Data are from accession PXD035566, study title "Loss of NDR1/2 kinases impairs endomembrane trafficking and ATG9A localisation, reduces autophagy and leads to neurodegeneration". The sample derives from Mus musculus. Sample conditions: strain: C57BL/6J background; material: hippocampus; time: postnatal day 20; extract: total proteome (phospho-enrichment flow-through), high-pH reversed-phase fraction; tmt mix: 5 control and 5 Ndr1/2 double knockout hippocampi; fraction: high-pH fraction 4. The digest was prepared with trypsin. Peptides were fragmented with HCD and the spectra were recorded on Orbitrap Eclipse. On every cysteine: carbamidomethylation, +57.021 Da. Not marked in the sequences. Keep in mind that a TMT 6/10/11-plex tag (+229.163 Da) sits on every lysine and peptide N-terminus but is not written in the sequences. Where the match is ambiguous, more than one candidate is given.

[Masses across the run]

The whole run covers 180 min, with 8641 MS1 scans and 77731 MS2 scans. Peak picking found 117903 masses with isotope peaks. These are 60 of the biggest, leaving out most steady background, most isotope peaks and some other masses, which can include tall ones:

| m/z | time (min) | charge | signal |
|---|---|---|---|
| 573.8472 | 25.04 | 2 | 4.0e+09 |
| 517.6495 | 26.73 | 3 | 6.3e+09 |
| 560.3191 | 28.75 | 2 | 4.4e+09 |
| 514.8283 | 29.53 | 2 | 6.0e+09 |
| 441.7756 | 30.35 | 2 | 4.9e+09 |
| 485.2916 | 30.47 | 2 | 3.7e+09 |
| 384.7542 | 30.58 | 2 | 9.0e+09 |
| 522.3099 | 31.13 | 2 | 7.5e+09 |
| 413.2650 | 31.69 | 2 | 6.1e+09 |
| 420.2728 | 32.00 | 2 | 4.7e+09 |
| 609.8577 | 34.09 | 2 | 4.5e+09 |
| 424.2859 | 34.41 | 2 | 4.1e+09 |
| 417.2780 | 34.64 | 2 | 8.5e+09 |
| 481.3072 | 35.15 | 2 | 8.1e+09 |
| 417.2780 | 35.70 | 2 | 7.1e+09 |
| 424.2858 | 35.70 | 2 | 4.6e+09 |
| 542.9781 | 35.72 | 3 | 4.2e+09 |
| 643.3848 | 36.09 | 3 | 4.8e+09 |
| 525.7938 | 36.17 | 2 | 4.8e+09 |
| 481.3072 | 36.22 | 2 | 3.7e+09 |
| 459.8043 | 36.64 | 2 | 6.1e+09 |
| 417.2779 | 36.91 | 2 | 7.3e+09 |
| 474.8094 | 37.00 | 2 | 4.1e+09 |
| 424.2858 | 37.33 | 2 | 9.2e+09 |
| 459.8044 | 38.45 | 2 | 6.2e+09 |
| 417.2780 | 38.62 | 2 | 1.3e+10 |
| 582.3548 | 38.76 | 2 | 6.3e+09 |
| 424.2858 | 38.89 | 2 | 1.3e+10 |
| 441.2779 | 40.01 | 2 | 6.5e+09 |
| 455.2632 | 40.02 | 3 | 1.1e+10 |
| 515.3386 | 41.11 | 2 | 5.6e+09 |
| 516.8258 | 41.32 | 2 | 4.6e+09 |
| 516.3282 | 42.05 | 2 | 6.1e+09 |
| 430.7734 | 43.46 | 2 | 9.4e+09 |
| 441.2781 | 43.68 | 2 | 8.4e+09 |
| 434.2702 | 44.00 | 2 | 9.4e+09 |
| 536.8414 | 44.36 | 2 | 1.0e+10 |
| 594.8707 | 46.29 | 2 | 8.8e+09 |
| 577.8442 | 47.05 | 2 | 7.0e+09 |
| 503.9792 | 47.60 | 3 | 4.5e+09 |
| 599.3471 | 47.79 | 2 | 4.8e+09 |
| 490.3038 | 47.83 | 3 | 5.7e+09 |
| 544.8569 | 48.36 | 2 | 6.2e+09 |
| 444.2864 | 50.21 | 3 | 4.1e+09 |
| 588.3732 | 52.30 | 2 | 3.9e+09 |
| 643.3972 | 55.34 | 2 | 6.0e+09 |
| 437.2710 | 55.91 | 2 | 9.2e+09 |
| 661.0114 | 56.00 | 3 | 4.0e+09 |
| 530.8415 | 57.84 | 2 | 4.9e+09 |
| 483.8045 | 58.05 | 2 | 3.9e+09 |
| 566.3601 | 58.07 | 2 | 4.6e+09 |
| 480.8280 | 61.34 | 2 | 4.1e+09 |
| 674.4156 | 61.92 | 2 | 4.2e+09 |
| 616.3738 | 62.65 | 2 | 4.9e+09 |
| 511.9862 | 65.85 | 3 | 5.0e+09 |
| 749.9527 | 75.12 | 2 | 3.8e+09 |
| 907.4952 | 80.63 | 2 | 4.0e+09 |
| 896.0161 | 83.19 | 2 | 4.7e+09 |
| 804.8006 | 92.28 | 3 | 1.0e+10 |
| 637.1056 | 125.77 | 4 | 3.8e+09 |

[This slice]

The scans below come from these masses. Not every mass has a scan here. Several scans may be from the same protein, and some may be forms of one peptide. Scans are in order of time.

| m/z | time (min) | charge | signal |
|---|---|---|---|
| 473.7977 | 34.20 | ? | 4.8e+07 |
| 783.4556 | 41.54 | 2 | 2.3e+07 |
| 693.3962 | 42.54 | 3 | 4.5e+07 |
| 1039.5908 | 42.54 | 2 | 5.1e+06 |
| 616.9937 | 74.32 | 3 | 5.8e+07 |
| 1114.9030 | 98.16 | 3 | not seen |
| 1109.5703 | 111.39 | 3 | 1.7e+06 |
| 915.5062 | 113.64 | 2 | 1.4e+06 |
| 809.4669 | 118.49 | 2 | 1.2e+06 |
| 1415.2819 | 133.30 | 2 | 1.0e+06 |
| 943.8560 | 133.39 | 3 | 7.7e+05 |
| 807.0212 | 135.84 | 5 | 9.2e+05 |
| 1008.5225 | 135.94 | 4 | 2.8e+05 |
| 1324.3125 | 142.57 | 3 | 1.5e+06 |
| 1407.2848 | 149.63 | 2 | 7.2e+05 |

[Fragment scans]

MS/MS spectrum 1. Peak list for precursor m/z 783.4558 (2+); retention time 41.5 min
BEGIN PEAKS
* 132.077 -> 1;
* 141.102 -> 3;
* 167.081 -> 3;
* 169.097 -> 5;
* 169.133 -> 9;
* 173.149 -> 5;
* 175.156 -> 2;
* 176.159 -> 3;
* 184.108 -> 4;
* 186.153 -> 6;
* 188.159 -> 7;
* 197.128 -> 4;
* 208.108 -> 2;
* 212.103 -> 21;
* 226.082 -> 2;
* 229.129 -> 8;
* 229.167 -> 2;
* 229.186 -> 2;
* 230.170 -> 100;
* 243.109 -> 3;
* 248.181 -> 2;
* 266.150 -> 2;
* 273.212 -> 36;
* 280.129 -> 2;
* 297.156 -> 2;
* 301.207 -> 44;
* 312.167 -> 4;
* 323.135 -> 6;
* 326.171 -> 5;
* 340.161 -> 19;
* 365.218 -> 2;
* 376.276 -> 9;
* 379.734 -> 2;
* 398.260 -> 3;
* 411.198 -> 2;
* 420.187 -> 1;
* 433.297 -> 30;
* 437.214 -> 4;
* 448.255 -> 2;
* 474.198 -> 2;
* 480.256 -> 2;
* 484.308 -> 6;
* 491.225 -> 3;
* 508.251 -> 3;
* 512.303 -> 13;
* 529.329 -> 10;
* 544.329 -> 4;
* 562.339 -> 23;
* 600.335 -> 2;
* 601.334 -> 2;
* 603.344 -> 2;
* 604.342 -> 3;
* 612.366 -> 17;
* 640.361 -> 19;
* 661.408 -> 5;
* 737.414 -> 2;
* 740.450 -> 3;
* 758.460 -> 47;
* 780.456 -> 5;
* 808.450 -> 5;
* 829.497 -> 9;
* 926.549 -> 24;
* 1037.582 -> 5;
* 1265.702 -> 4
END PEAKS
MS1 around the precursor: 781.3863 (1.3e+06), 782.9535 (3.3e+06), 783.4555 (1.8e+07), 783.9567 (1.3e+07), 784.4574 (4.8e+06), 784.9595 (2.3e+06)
Marked peaks:
ion	m/z
y1 +K	376.276
y2 +G	433.297
y3 +E	562.339
y4 +V	661.408
y5 +P	758.460
y5^2	379.734
y6 +A	829.497
y7 +P	926.549
y10 +PNQ	1265.702
b1 +A	301.207
b2 +P	398.260
b3 +N	512.303
b4 +Q	640.361
b5 +P	737.414
b6 +A	808.450
y3-H2O	544.329
y5-H2O	740.450
y8-NH3	1037.582
a1	273.212
a3	484.308
a4	612.366
a6	780.456
int. PA-CO	141.102
int. PA	169.097
int. PV-CO	169.133
int. PN-CO	184.108
int. PV	197.128
int. PN	212.103
int. NQ	243.109
int. PAP	266.150
int. QPA	297.156
int. PVE	326.171
int. PNQ	340.161
int. PAPV	365.218
int. NQPA	411.198
int. PNQP	437.214
int. PNQPA	508.251
cleaved tag	230.170
Hits:
1. APNQPAPVEGK (99%)
Source protein: Reticulon-1 (Rtn1, Q8K0T0)

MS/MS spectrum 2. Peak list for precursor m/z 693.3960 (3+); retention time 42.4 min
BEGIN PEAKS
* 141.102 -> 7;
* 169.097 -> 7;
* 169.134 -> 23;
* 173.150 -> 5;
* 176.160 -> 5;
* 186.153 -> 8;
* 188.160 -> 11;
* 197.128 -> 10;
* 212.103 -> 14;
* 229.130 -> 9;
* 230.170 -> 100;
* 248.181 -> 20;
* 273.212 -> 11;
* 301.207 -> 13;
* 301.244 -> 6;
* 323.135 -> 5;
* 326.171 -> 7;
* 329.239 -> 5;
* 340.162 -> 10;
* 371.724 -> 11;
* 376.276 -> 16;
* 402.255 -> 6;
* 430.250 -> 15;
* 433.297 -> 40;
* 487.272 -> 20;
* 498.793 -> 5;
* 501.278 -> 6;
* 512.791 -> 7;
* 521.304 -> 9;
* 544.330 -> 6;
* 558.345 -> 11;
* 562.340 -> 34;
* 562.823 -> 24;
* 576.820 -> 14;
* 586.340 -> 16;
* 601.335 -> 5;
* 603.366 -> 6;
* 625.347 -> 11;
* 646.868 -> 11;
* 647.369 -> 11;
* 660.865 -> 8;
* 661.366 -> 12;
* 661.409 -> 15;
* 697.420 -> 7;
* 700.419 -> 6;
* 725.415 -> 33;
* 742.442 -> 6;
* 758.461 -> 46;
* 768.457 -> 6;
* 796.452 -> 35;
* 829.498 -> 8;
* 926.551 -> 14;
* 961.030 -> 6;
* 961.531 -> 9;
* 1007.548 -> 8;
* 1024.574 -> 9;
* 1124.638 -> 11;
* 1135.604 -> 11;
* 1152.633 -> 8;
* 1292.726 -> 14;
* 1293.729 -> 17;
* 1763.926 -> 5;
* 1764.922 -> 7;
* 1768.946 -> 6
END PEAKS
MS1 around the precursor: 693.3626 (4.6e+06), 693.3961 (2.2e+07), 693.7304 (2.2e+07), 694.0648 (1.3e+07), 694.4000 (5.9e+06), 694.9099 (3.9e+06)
Relative to scan 1, this peptide measures about 512.27 Da heavier. Shared peaks include that scan's b1, y1, y2, y3, y4, y5, y6 and y7. Shifted by that mass: that scan's b3 to 1024.574 (b8 here), b4 to 1152.633 (b9 here).
Marked peaks:
ion	m/z
y1 +K	376.276
y2 +G	433.297
y3 +E	562.340
y4 +V	661.409
y5 +P	758.461
y6 +A	829.498
y7 +P	926.551
b1 +A	301.207
b2 +E	430.250
b3 +G	487.272
b4 +V	586.340
b5 +R	742.442
b5^2	371.724
b8 +APN	1024.574
b8^2	512.791
b9 +Q	1152.633
b9^2	576.820
b10^2 +P	625.347
b11^2 +A	660.865
y3-H2O	544.330
b5-NH3	725.415
b8-NH3	1007.548
b9-NH3	1135.604
a1	273.212
a2	402.255
a4	558.345
a9	1124.638
int. AP-CO	141.102
int. AP	169.097
int. PV-CO	169.134
int. PV	197.128
int. PN	212.103
int. PVE	326.171
int. PNQ	340.162
cleaved tag	230.170
b11^2 iso1	661.366
Hits:
1. AEGVRAPNQPAPVEGK (99%)
Source protein: Reticulon-1 (Rtn1, Q8K0T0)

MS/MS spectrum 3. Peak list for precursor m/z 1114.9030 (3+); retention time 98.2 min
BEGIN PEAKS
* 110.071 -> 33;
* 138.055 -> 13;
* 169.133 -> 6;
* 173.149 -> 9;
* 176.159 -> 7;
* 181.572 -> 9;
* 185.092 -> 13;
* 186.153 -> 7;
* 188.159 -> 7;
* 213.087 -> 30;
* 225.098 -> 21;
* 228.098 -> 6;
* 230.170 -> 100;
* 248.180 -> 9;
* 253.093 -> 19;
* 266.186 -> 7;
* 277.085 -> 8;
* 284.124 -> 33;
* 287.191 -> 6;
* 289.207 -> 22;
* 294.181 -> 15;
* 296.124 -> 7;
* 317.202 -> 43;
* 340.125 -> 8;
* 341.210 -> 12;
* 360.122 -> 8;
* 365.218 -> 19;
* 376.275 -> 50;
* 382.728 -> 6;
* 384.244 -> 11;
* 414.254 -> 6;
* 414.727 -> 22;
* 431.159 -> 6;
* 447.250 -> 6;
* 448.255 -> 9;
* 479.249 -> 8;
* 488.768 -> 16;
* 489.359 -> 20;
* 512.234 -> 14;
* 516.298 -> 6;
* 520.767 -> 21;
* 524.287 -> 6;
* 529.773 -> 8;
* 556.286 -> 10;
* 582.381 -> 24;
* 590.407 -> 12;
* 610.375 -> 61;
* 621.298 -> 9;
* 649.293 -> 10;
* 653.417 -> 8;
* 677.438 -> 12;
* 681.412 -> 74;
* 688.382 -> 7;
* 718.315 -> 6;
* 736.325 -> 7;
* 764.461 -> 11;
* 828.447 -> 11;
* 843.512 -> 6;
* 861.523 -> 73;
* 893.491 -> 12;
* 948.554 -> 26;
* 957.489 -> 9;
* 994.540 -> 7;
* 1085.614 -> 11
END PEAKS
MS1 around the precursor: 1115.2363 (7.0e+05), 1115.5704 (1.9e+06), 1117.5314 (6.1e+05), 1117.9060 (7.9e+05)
Marked peaks:
ion	m/z
y1 +K	376.275
y2 +L	489.359
y3 +T	590.407
y4 +S	677.438
y6 +PS	861.523
y7 +S	948.554
y8 +H	1085.614
b1 +S	317.202
b2 +P	414.254
b4 +PV	610.375
b5 +A	681.412
b6 +M[Oxidation]	828.447
b7 +E	957.489
y3-NH3^2	287.191
y6-H2O	843.512
b7-CH4SO	893.491
b8-CH4SO	994.540
a1	289.207
a4	582.381
a5	653.417
int. SP	185.092
int. PD	213.087
int. HS	225.098
int. DH	253.093
int. M[Oxidation]E	277.085
int. PDA	284.124
int. PPV	294.181
int. DHS	340.125
int. PPVA	365.218
int. PDALD	512.234
int. PDALDH	649.293
imm(H)	110.071
cleaved tag	230.170
Hits:
1. SPPVAM[Oxidation]ETASTGMAAVPDALDHSPSSTLK (99%)
Source protein: Reticulon-1 (Rtn1, Q8K0T0)

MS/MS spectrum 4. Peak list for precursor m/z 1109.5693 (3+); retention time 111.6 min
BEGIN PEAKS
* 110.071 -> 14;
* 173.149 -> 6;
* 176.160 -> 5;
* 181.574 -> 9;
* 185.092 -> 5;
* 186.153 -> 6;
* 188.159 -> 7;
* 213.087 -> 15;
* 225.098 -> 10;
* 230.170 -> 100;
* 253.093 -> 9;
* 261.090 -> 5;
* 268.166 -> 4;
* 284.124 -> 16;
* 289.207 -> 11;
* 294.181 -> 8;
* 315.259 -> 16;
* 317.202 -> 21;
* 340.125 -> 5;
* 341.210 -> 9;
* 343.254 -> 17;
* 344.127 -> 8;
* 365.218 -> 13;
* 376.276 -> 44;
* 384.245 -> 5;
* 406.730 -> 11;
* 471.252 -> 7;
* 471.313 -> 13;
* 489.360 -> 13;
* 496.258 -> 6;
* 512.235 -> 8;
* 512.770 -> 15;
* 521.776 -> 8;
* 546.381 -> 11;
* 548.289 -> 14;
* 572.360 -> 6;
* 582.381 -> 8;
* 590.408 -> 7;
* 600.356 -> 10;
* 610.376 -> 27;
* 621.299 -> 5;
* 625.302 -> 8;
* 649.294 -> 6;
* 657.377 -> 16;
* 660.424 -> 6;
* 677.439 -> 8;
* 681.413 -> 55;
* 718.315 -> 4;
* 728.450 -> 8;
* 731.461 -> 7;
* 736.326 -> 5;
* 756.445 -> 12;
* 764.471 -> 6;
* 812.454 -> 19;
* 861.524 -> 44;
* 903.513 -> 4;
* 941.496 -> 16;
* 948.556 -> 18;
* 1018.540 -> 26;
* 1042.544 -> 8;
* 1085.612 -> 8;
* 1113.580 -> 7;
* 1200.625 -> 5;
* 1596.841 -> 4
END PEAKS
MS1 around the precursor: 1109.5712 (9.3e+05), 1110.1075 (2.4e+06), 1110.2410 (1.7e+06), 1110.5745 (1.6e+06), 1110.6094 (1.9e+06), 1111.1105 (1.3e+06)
Relative to scan 3, this peptide measures about 16.00 Da lighter. The peaks in common include scan 3's b5, y1, y2, y3, y4, y6, y7 and y8. Shifted by that mass: scan 3's b6 to 812.454, b7 to 941.496.
Marked peaks:
ion	m/z
y1 +K	376.276
y2 +L	489.360
y3 +T	590.408
y4 +S	677.439
y5 +S	764.471
y6 +P	861.524
y7 +S	948.556
y8 +H	1085.612
y13	1596.841
b1 +S	317.202
b4 +PPV	610.376
b5 +A	681.413
b6 +M	812.454
b7 +E	941.496
b8 +T	1042.544
b9 +A	1113.580
a1	289.207
a4	582.381
int. SP	185.092
int. PD	213.087
int. HS	225.098
int. DH	253.093
int. ME	261.090
int. PVA	268.166
int. PDA	284.124
int. PPV	294.181
int. DHS	340.125
int. PPVA	365.218
int. PPVAM	496.258
int. PDALD	512.235
int. PPVAME	625.302
int. PDALDH	649.294
imm(H)	110.071
cleaved tag	230.170
Hits:
1. SPPVAMETASTGMAAVPDALDHSPSSTLK (99%)
Source protein: Reticulon-1 (Rtn1, Q8K0T0)
Further peaks fit a co-eluting peptide: IQEGVFDINNEANGIK/2 at m/z 1110.11, with b2 471.313, y3 546.381, b3 600.356, b4 657.377, y4 660.424, y5 731.461, b5 756.445, b6 903.513, b7 1018.540

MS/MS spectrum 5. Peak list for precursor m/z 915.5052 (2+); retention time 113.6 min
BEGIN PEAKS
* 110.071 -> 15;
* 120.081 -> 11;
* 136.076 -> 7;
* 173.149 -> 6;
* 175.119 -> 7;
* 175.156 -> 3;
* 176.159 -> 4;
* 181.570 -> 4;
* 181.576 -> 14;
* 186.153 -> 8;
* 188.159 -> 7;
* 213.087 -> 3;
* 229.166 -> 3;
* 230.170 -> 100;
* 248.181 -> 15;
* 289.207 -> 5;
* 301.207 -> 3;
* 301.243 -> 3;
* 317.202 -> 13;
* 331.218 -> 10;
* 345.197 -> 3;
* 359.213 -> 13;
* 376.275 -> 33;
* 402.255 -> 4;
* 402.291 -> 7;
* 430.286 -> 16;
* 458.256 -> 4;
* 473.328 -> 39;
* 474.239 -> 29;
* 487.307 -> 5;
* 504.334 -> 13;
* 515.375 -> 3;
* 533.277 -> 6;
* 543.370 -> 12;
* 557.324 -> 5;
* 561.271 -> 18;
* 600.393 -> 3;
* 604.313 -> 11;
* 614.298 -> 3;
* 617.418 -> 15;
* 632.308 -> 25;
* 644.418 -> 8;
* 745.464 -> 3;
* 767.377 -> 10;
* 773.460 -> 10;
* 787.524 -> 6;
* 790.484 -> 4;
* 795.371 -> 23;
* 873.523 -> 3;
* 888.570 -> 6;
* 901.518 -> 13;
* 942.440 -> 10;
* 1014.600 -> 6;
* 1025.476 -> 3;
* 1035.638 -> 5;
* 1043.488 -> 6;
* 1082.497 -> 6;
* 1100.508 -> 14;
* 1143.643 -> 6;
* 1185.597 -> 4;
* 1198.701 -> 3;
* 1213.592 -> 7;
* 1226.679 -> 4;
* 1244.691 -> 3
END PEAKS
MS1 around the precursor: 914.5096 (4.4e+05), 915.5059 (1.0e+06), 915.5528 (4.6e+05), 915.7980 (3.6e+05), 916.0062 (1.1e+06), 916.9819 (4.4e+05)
Marked peaks:
ion	m/z
y1 +K	376.275
y2 +Q	504.334
y3 +L	617.418
y5 +GI	787.524
y6 +T	888.570
y7 +F	1035.638
y8 +Y	1198.701
b1 +E	359.213
b2 +D	474.239
b3 +S	561.271
b4 +A	632.308
b5 +Y	795.371
b6 +F	942.440
b7 +T	1043.488
b8 +G	1100.508
b9 +I	1213.592
y2-NH3	487.307
y3-NH3	600.393
b4-H2O	614.298
b7-H2O	1025.476
b8-H2O	1082.497
a1	331.218
a3	533.277
a4	604.313
a5	767.377
a9	1185.597
imm(F)	120.081
imm(Y)	136.076
cleaved tag	230.170
Hits:
1. EDSAYFTGILQK (99%)
Source protein: Reticulon-1 (Rtn1, Q8K0T0)
Further peaks fit a co-eluting peptide: SILTEQLETIPK/2 at m/z 915.55, with b2 430.286, y2 473.328, b3 543.370, b4 644.418, b5 773.460, b6 901.518, b7 1014.600, b8 1143.643, b9 1244.691

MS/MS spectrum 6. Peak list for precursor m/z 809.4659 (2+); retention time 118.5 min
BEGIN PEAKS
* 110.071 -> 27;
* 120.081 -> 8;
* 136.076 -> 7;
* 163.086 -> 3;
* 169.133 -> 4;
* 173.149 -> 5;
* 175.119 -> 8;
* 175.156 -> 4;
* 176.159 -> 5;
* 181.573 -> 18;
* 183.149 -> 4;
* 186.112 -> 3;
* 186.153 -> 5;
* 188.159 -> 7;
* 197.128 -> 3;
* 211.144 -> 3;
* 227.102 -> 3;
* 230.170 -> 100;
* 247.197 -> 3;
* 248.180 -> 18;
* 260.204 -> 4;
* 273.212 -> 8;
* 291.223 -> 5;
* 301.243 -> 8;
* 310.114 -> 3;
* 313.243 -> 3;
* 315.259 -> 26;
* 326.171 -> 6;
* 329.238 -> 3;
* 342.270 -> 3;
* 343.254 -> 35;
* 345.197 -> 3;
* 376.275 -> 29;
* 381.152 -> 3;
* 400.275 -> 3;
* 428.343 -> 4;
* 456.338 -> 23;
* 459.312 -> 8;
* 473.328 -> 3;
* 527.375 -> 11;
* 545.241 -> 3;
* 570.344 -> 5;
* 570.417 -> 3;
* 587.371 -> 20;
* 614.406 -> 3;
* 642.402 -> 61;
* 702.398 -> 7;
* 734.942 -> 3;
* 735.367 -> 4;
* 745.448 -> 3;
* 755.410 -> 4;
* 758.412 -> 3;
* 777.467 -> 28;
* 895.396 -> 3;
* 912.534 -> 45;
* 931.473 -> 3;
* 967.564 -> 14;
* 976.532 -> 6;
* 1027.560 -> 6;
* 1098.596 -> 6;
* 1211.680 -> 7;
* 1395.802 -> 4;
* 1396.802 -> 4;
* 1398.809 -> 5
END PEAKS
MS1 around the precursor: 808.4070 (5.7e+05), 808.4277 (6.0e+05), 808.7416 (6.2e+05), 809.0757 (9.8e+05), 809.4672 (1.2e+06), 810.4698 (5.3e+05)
Marked peaks:
ion	m/z
y1 +K	376.275
y6	976.532
b1 +I	343.254
b2 +L	456.338
b3 +A	527.375
b4 +D	642.402
b7 +PLD	967.564
y2-CH4SO	459.312
y3-CH4SO	587.371
y4-CH4SO	702.398
y6-CH4SO	912.534
y7-CH4SO	1027.560
y8-CH4SO	1098.596
y9-CH4SO	1211.680
a1	315.259
a2	428.343
a4	614.406
prec-CH4SO^2	777.467
int. DPL	326.171
cleaved tag	230.170
Hits:
1. ILADPLDQM[Oxidation]K (99%)
Source protein: Reticulon-1 (Rtn1, Q8K0T0)

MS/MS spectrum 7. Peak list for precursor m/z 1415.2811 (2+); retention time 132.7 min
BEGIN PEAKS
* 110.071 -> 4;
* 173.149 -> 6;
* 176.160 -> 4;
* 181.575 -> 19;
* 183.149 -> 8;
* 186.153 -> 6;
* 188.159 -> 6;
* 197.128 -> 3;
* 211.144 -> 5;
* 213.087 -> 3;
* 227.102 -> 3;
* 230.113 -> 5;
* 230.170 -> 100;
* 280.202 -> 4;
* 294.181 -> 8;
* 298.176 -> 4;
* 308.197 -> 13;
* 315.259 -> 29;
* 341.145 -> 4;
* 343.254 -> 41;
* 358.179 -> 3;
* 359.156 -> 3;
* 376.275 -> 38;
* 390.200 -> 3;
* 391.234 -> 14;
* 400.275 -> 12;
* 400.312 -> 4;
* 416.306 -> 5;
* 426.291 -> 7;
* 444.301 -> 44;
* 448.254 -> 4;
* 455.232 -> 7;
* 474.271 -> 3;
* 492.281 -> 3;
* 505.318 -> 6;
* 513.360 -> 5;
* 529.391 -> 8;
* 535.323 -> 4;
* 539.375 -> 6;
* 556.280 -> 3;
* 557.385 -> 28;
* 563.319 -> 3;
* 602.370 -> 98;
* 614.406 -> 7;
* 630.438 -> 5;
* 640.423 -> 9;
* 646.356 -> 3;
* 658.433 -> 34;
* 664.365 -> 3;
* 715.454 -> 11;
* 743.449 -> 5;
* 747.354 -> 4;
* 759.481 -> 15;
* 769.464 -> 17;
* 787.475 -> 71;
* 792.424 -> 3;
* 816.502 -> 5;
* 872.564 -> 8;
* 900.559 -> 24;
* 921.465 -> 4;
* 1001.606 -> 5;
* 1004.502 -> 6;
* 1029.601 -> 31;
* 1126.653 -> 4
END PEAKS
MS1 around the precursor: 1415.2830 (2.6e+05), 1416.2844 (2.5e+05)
Marked peaks:
ion	m/z
y1 +K	376.275
y2 +E	505.318
y3 +P	602.370
y4 +I	715.454
y5 +T	816.502
b1 +I	343.254
b2 +T	444.301
b3 +L	557.385
b4 +T	658.433
b5 +E	787.475
b6 +I	900.559
b7 +E	1029.601
b8 +P	1126.653
b2-H2O	426.291
b3-H2O	539.375
b4-H2O	640.423
b5-H2O	769.464
a1	315.259
a2	416.306
a3	529.391
a4	630.438
a5	759.481
a6	872.564
a7	1001.606
int. PL-CO	183.149
int. PL	211.144
int. EP	227.102
int. TQ	230.113
int. PPL	308.197
int. TQE-H2O	341.145
int. PLM[Oxidation]	358.179
int. TQE	359.156
int. PPLM[Oxidation]	455.232
int. PPLM[Oxidation]T	556.280
cleaved tag	230.170
Hits:
1. ITLTEIEPPLM[Oxidation]TATQETIPEK (99%)
Source protein: Reticulon-1 (Rtn1, Q8K0T0)

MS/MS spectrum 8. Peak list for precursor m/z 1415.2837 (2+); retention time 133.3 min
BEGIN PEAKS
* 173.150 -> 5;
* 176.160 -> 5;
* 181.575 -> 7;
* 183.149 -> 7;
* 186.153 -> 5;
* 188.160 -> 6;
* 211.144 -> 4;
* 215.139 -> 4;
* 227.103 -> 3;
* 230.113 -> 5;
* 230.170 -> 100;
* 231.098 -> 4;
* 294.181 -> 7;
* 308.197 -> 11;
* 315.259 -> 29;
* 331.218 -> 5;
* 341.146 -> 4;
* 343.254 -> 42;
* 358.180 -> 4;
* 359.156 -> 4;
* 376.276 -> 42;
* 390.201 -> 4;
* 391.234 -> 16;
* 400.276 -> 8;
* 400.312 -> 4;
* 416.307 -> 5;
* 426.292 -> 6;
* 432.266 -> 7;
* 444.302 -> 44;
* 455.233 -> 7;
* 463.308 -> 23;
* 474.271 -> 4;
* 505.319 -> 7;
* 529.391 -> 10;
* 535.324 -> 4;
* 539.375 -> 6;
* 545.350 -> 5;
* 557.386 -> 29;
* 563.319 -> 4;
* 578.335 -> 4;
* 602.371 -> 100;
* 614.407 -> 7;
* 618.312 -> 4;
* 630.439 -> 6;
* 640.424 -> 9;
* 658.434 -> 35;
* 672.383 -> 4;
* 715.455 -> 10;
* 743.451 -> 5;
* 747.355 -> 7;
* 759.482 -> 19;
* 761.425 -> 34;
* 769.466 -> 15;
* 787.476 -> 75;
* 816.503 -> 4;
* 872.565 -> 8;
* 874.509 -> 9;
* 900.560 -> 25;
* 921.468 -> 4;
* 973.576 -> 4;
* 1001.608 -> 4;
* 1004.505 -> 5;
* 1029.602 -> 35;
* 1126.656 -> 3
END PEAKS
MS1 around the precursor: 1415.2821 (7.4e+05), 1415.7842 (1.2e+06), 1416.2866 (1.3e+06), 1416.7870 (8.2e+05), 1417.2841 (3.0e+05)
Same precursor as scan 7. The peaks in common include scan 7's b6, b7, b8, y1, y2, y3, y4 and y5.
Marked peaks:
ion	m/z
y1 +K	376.276
y2 +E	505.319
y3 +P	602.371
y4 +I	715.455
y5 +T	816.503
b1 +I	343.254
b2 +T	444.302
b3 +L	557.386
b4 +T	658.434
b5 +E	787.476
b6 +I	900.560
b7 +E	1029.602
b8 +P	1126.656
b2-H2O	426.292
b3-H2O	539.375
b4-H2O	640.424
b5-H2O	769.466
a1	315.259
a2	416.307
a3	529.391
a4	630.439
a5	759.482
a6	872.565
a7	1001.608
int. PL-CO	183.149
int. PL	211.144
int. TL	215.139
int. EP	227.103
int. TQ	230.113
int. TE	231.098
int. PPL	308.197
int. TQE-H2O	341.146
int. PLM[Oxidation]	358.180
int. TQE	359.156
int. PPLM[Oxidation]	455.233
cleaved tag	230.170
Hits:
1. ITLTEIEPPLM[Oxidation]TATQETIPEK (99%)
Source protein: Reticulon-1 (Rtn1, Q8K0T0)

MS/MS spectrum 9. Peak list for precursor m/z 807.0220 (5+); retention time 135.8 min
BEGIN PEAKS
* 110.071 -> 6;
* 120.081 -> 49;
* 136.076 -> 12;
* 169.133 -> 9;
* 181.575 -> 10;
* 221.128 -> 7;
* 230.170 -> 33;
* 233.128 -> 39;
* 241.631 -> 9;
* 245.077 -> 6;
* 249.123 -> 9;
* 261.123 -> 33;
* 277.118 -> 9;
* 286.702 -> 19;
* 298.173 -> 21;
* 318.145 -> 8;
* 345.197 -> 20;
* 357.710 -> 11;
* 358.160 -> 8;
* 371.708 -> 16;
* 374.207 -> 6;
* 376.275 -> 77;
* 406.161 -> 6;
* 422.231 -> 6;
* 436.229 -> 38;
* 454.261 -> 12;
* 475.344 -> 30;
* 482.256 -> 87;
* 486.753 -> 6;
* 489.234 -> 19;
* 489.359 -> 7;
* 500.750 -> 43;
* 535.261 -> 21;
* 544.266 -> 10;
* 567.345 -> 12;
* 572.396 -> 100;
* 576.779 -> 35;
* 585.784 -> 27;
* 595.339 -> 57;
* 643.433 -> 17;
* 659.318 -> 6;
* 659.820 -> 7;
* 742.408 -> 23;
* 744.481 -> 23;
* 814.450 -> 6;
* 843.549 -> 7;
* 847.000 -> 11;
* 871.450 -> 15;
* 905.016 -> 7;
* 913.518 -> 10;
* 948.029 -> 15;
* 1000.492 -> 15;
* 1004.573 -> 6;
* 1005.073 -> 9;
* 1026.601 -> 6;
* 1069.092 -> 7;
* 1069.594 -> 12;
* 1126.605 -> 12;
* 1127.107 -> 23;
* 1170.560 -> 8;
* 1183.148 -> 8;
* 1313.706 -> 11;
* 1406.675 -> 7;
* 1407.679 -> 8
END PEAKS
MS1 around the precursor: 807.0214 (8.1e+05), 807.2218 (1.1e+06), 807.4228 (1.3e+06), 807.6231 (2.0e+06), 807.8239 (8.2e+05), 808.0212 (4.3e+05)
Marked peaks:
ion	m/z
y1 +K	376.275
y2 +V	475.344
y3 +P	572.396
y3^2	286.702
y4 +A	643.433
y5 +T	744.481
y6 +V	843.549
y13^2	847.000
y15^2 +SD	948.029
y16^2 +L	1004.573
y17^2 +E	1069.092
y18^2 +D	1126.605
y19^2 +I	1183.148
b1 +D	345.197
b2 +H	482.256
b2^2	241.631
b3 +L	595.339
b3^2	298.173
b4 +F	742.408
b4^2	371.708
b5 +E	871.450
b5^2	436.229
b6 +E	1000.492
b6^2	500.750
b7^2 +S	544.266
b10 +TFA	1406.675
b7-H2O^2	535.261
b8-H2O	1170.560
b8-H2O^2	585.784
b9-H2O^2	659.318
a2	454.261
a3	567.345
int. TF-CO	221.128
int. PY-CO	233.128
int. DE	245.077
int. TF	249.123
int. PY	261.123
int. FE	277.118
int. IDE	358.160
int. PYI	374.207
int. FEE	406.161
int. PYID	489.234
imm(H)	110.071
imm(F)	120.081
imm(Y)	136.076
cleaved tag	230.170
b9-H2O^2 iso1	659.820
y16^2 iso1	1005.073
y17^2 iso1	1069.594
y18^2 iso1	1127.107
b10 iso1	1407.679
Hits:
1. DHLFEESTFAPYIDELSDEQHRVSLVTAPVK (99%)
Source protein: Reticulon-1 (Rtn1, Q8K0T0)

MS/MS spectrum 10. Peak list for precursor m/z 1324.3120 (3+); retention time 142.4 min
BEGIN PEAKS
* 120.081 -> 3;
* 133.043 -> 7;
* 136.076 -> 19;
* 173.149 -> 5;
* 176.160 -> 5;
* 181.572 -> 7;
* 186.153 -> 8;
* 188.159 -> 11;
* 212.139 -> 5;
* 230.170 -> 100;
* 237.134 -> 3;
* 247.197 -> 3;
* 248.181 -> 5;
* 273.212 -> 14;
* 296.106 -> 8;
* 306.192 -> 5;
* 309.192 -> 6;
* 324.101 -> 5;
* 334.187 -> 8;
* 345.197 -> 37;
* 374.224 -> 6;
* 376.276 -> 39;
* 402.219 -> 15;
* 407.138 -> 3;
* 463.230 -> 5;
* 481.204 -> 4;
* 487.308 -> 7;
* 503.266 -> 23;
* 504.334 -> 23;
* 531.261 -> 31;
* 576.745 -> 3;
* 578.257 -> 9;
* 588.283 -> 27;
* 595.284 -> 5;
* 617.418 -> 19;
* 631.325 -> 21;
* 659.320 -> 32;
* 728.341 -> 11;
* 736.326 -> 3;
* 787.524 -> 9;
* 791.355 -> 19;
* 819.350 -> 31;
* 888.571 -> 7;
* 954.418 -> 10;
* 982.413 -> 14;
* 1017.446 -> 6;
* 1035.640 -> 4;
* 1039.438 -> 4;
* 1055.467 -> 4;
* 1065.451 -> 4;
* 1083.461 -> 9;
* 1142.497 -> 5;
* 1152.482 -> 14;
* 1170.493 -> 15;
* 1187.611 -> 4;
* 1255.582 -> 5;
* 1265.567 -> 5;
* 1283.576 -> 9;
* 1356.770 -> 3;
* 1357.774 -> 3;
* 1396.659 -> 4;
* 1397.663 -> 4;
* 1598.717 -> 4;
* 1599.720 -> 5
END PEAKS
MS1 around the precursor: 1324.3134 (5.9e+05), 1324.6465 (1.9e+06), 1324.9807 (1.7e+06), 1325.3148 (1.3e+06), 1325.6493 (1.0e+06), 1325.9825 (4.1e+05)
Against scan 5, this peptide measures about 2140.92 Da heavier. Recurring here: that scan's y1, y2, y3, y5, y6 and y7.
Marked peaks:
ion	m/z
y1 +K	376.276
y2 +Q	504.334
y3 +L	617.418
y5 +GI	787.524
y6 +T	888.571
y7 +F	1035.640
y10 +SAY	1356.770
b1 +D	345.197
b2 +G	402.219
b3 +E	531.261
b4 +G	588.283
b5 +A	659.320
b6 +C	819.350
b7 +Y	982.413
b8 +T	1083.461
b9 +S	1170.493
b10 +L	1283.576
b11 +I	1396.659
b13 +SD	1598.717
y2-NH3	487.308
b8-H2O	1065.451
b9-H2O	1152.482
b10-H2O	1265.567
a2	374.224
a3	503.266
a5	631.325
a6	791.355
a7	954.418
a8	1055.467
a9	1142.497
a10	1255.582
int. CY-CO	296.106
int. CY	324.101
int. PPRED	595.284
imm(F)	120.081
imm(C(cam))	133.043
imm(Y)	136.076
cleaved tag	230.170
y10 iso1	1357.774
b11 iso1	1397.663
b13 iso1	1599.720
Hits:
1. DGEGACYTSLISDVCYPPREDSAYFTGILQK (99%)
Source protein: Reticulon-1 (Rtn1, Q8K0T0)

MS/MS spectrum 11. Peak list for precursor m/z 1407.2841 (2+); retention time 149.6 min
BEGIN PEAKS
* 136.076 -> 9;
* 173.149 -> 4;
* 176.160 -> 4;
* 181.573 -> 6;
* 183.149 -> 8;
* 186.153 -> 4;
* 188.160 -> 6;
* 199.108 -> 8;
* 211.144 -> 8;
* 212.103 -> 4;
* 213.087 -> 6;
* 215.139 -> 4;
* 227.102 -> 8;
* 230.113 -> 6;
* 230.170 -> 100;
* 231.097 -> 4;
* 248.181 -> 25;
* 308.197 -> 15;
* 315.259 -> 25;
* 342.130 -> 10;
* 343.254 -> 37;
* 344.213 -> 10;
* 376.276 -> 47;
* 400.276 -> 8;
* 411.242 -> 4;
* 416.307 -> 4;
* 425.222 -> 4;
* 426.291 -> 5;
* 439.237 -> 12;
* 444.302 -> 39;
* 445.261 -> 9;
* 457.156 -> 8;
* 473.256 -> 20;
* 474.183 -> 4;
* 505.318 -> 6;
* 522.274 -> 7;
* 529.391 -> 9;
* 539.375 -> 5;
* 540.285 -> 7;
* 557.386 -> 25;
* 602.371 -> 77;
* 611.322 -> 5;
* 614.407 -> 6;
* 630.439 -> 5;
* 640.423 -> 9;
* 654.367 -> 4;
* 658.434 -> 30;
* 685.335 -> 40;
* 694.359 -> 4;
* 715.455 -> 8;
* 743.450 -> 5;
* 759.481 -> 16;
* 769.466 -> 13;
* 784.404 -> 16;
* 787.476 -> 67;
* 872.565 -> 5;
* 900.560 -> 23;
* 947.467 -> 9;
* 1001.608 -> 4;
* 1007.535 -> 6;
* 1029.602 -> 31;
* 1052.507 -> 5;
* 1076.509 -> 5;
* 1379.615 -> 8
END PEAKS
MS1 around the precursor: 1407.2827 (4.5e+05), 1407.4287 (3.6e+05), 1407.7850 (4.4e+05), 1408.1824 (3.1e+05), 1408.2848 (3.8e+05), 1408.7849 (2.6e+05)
Compared with scan 7, this peptide measures about 15.99 Da lighter. Recurring here: that scan's b4, b5, b6, b7, y1, y2, y3 and y4.
Marked peaks:
ion	m/z
y1 +K	376.276
y2 +E	505.318
y3 +P	602.371
y4 +I	715.455
b1 +I	343.254
b2 +T	444.302
b3 +L	557.386
b4 +T	658.434
b5 +E	787.476
b6 +I	900.560
b7 +E	1029.602
b2-H2O	426.291
b3-H2O	539.375
b4-H2O	640.423
b5-H2O	769.466
a1	315.259
a2	416.307
a3	529.391
a4	630.439
a5	759.481
a6	872.565
a7	1001.608
int. PL-CO	183.149
int. EP-CO	199.108
int. PL	211.144
int. TQ-H2O	212.103
int. TE-H2O	213.087
int. TL	215.139
int. EP	227.102
int. TQ	230.113
int. TE	231.097
int. PPL	308.197
int. PPLM	439.237
int. PPLMT	540.285
int. PPLMTA	611.322
cleaved tag	230.170
Hits:
1. ITLTEIEPPLMTATQETIPEK (99%)
Source protein: Reticulon-1 (Rtn1, Q8K0T0)

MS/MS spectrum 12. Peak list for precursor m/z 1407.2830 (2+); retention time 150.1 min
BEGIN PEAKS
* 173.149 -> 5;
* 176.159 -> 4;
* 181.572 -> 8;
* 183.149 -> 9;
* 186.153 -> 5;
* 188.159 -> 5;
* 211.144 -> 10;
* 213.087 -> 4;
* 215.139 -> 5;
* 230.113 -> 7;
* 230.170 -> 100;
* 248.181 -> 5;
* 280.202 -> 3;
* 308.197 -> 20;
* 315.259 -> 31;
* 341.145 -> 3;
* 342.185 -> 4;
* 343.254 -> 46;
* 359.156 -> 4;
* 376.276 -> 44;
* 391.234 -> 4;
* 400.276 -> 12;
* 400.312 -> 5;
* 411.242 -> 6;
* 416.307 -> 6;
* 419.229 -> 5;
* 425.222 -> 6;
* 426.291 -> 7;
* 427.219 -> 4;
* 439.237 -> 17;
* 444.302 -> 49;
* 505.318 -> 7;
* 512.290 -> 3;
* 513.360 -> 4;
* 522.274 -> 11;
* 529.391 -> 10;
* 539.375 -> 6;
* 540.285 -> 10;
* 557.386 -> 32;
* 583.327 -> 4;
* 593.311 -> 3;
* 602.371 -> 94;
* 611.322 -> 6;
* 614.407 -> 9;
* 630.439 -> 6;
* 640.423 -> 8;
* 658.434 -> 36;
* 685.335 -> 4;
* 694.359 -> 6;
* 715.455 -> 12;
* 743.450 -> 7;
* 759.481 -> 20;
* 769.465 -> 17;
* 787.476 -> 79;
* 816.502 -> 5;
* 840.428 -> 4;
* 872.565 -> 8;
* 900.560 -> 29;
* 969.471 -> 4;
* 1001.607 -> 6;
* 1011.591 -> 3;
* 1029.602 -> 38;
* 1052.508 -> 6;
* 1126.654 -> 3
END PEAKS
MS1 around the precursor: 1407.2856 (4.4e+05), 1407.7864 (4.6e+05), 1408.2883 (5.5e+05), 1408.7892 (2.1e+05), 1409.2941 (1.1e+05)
Same precursor as scan 11. The peaks in common include that scan's b4, b5, b6, b7, y1, y2, y3 and y4.
Marked peaks:
ion	m/z
y1 +K	376.276
y2 +E	505.318
y3 +P	602.371
y4 +I	715.455
y5 +T	816.502
b1 +I	343.254
b2 +T	444.302
b3 +L	557.386
b4 +T	658.434
b5 +E	787.476
b6 +I	900.560
b7 +E	1029.602
b8 +P	1126.654
b2-H2O	426.291
b3-H2O	539.375
b4-H2O	640.423
b5-H2O	769.465
b7-H2O	1011.591
a1	315.259
a2	416.307
a3	529.391
a4	630.439
a5	759.481
a6	872.565
a7	1001.607
int. PL-CO	183.149
int. PL	211.144
int. TL	215.139
int. TQ	230.113
int. PPL	308.197
int. TQE-H2O	341.145
int. PLM	342.185
int. TQE	359.156
int. PPLM	439.237
int. PPLMT	540.285
int. PPLMTA	611.322
cleaved tag	230.170
Hits:
1. ITLTEIEPPLMTATQETIPEK (99%)
Source protein: Reticulon-1 (Rtn1, Q8K0T0)

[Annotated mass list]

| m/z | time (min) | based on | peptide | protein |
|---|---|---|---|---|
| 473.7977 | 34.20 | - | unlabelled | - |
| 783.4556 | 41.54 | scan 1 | APNQPAPVEGK | Rtn1 |
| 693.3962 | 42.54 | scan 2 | AEGVRAPNQPAPVEGK | Rtn1 |
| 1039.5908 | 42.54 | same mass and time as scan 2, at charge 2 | AEGVRAPNQPAPVEGK | Rtn1 |
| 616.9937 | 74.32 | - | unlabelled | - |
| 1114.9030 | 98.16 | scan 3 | SPPVAM[Oxidation]ETASTGMAAVPDALDHSPSSTLK | Rtn1 |
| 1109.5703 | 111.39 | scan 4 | SPPVAMETASTGMAAVPDALDHSPSSTLK | Rtn1 |
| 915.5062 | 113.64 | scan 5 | EDSAYFTGILQK | Rtn1 |
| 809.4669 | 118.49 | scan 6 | ILADPLDQM[Oxidation]K | Rtn1 |
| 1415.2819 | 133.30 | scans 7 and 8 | ITLTEIEPPLM[Oxidation]TATQETIPEK | Rtn1 |
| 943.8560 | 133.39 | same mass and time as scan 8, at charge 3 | ITLTEIEPPLM[Oxidation]TATQETIPEK | Rtn1 |
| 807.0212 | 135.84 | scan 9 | DHLFEESTFAPYIDELSDEQHRVSLVTAPVK | Rtn1 |
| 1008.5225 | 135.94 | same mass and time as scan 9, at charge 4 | DHLFEESTFAPYIDELSDEQHRVSLVTAPVK | Rtn1 |
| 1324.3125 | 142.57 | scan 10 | DGEGACYTSLISDVCYPPREDSAYFTGILQK | Rtn1 |
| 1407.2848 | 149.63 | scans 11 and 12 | ITLTEIEPPLMTATQETIPEK | Rtn1 |

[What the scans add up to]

- Scans 1, 2, 3, 4, 5, 6, 7, 8, 9, 10, 11 and 12: 8 peptides of Reticulon-1 (Rtn1, Q8K0T0). These scans cover residues 70-129, 181-190, 233-248 and 252-303 of its 780 residues.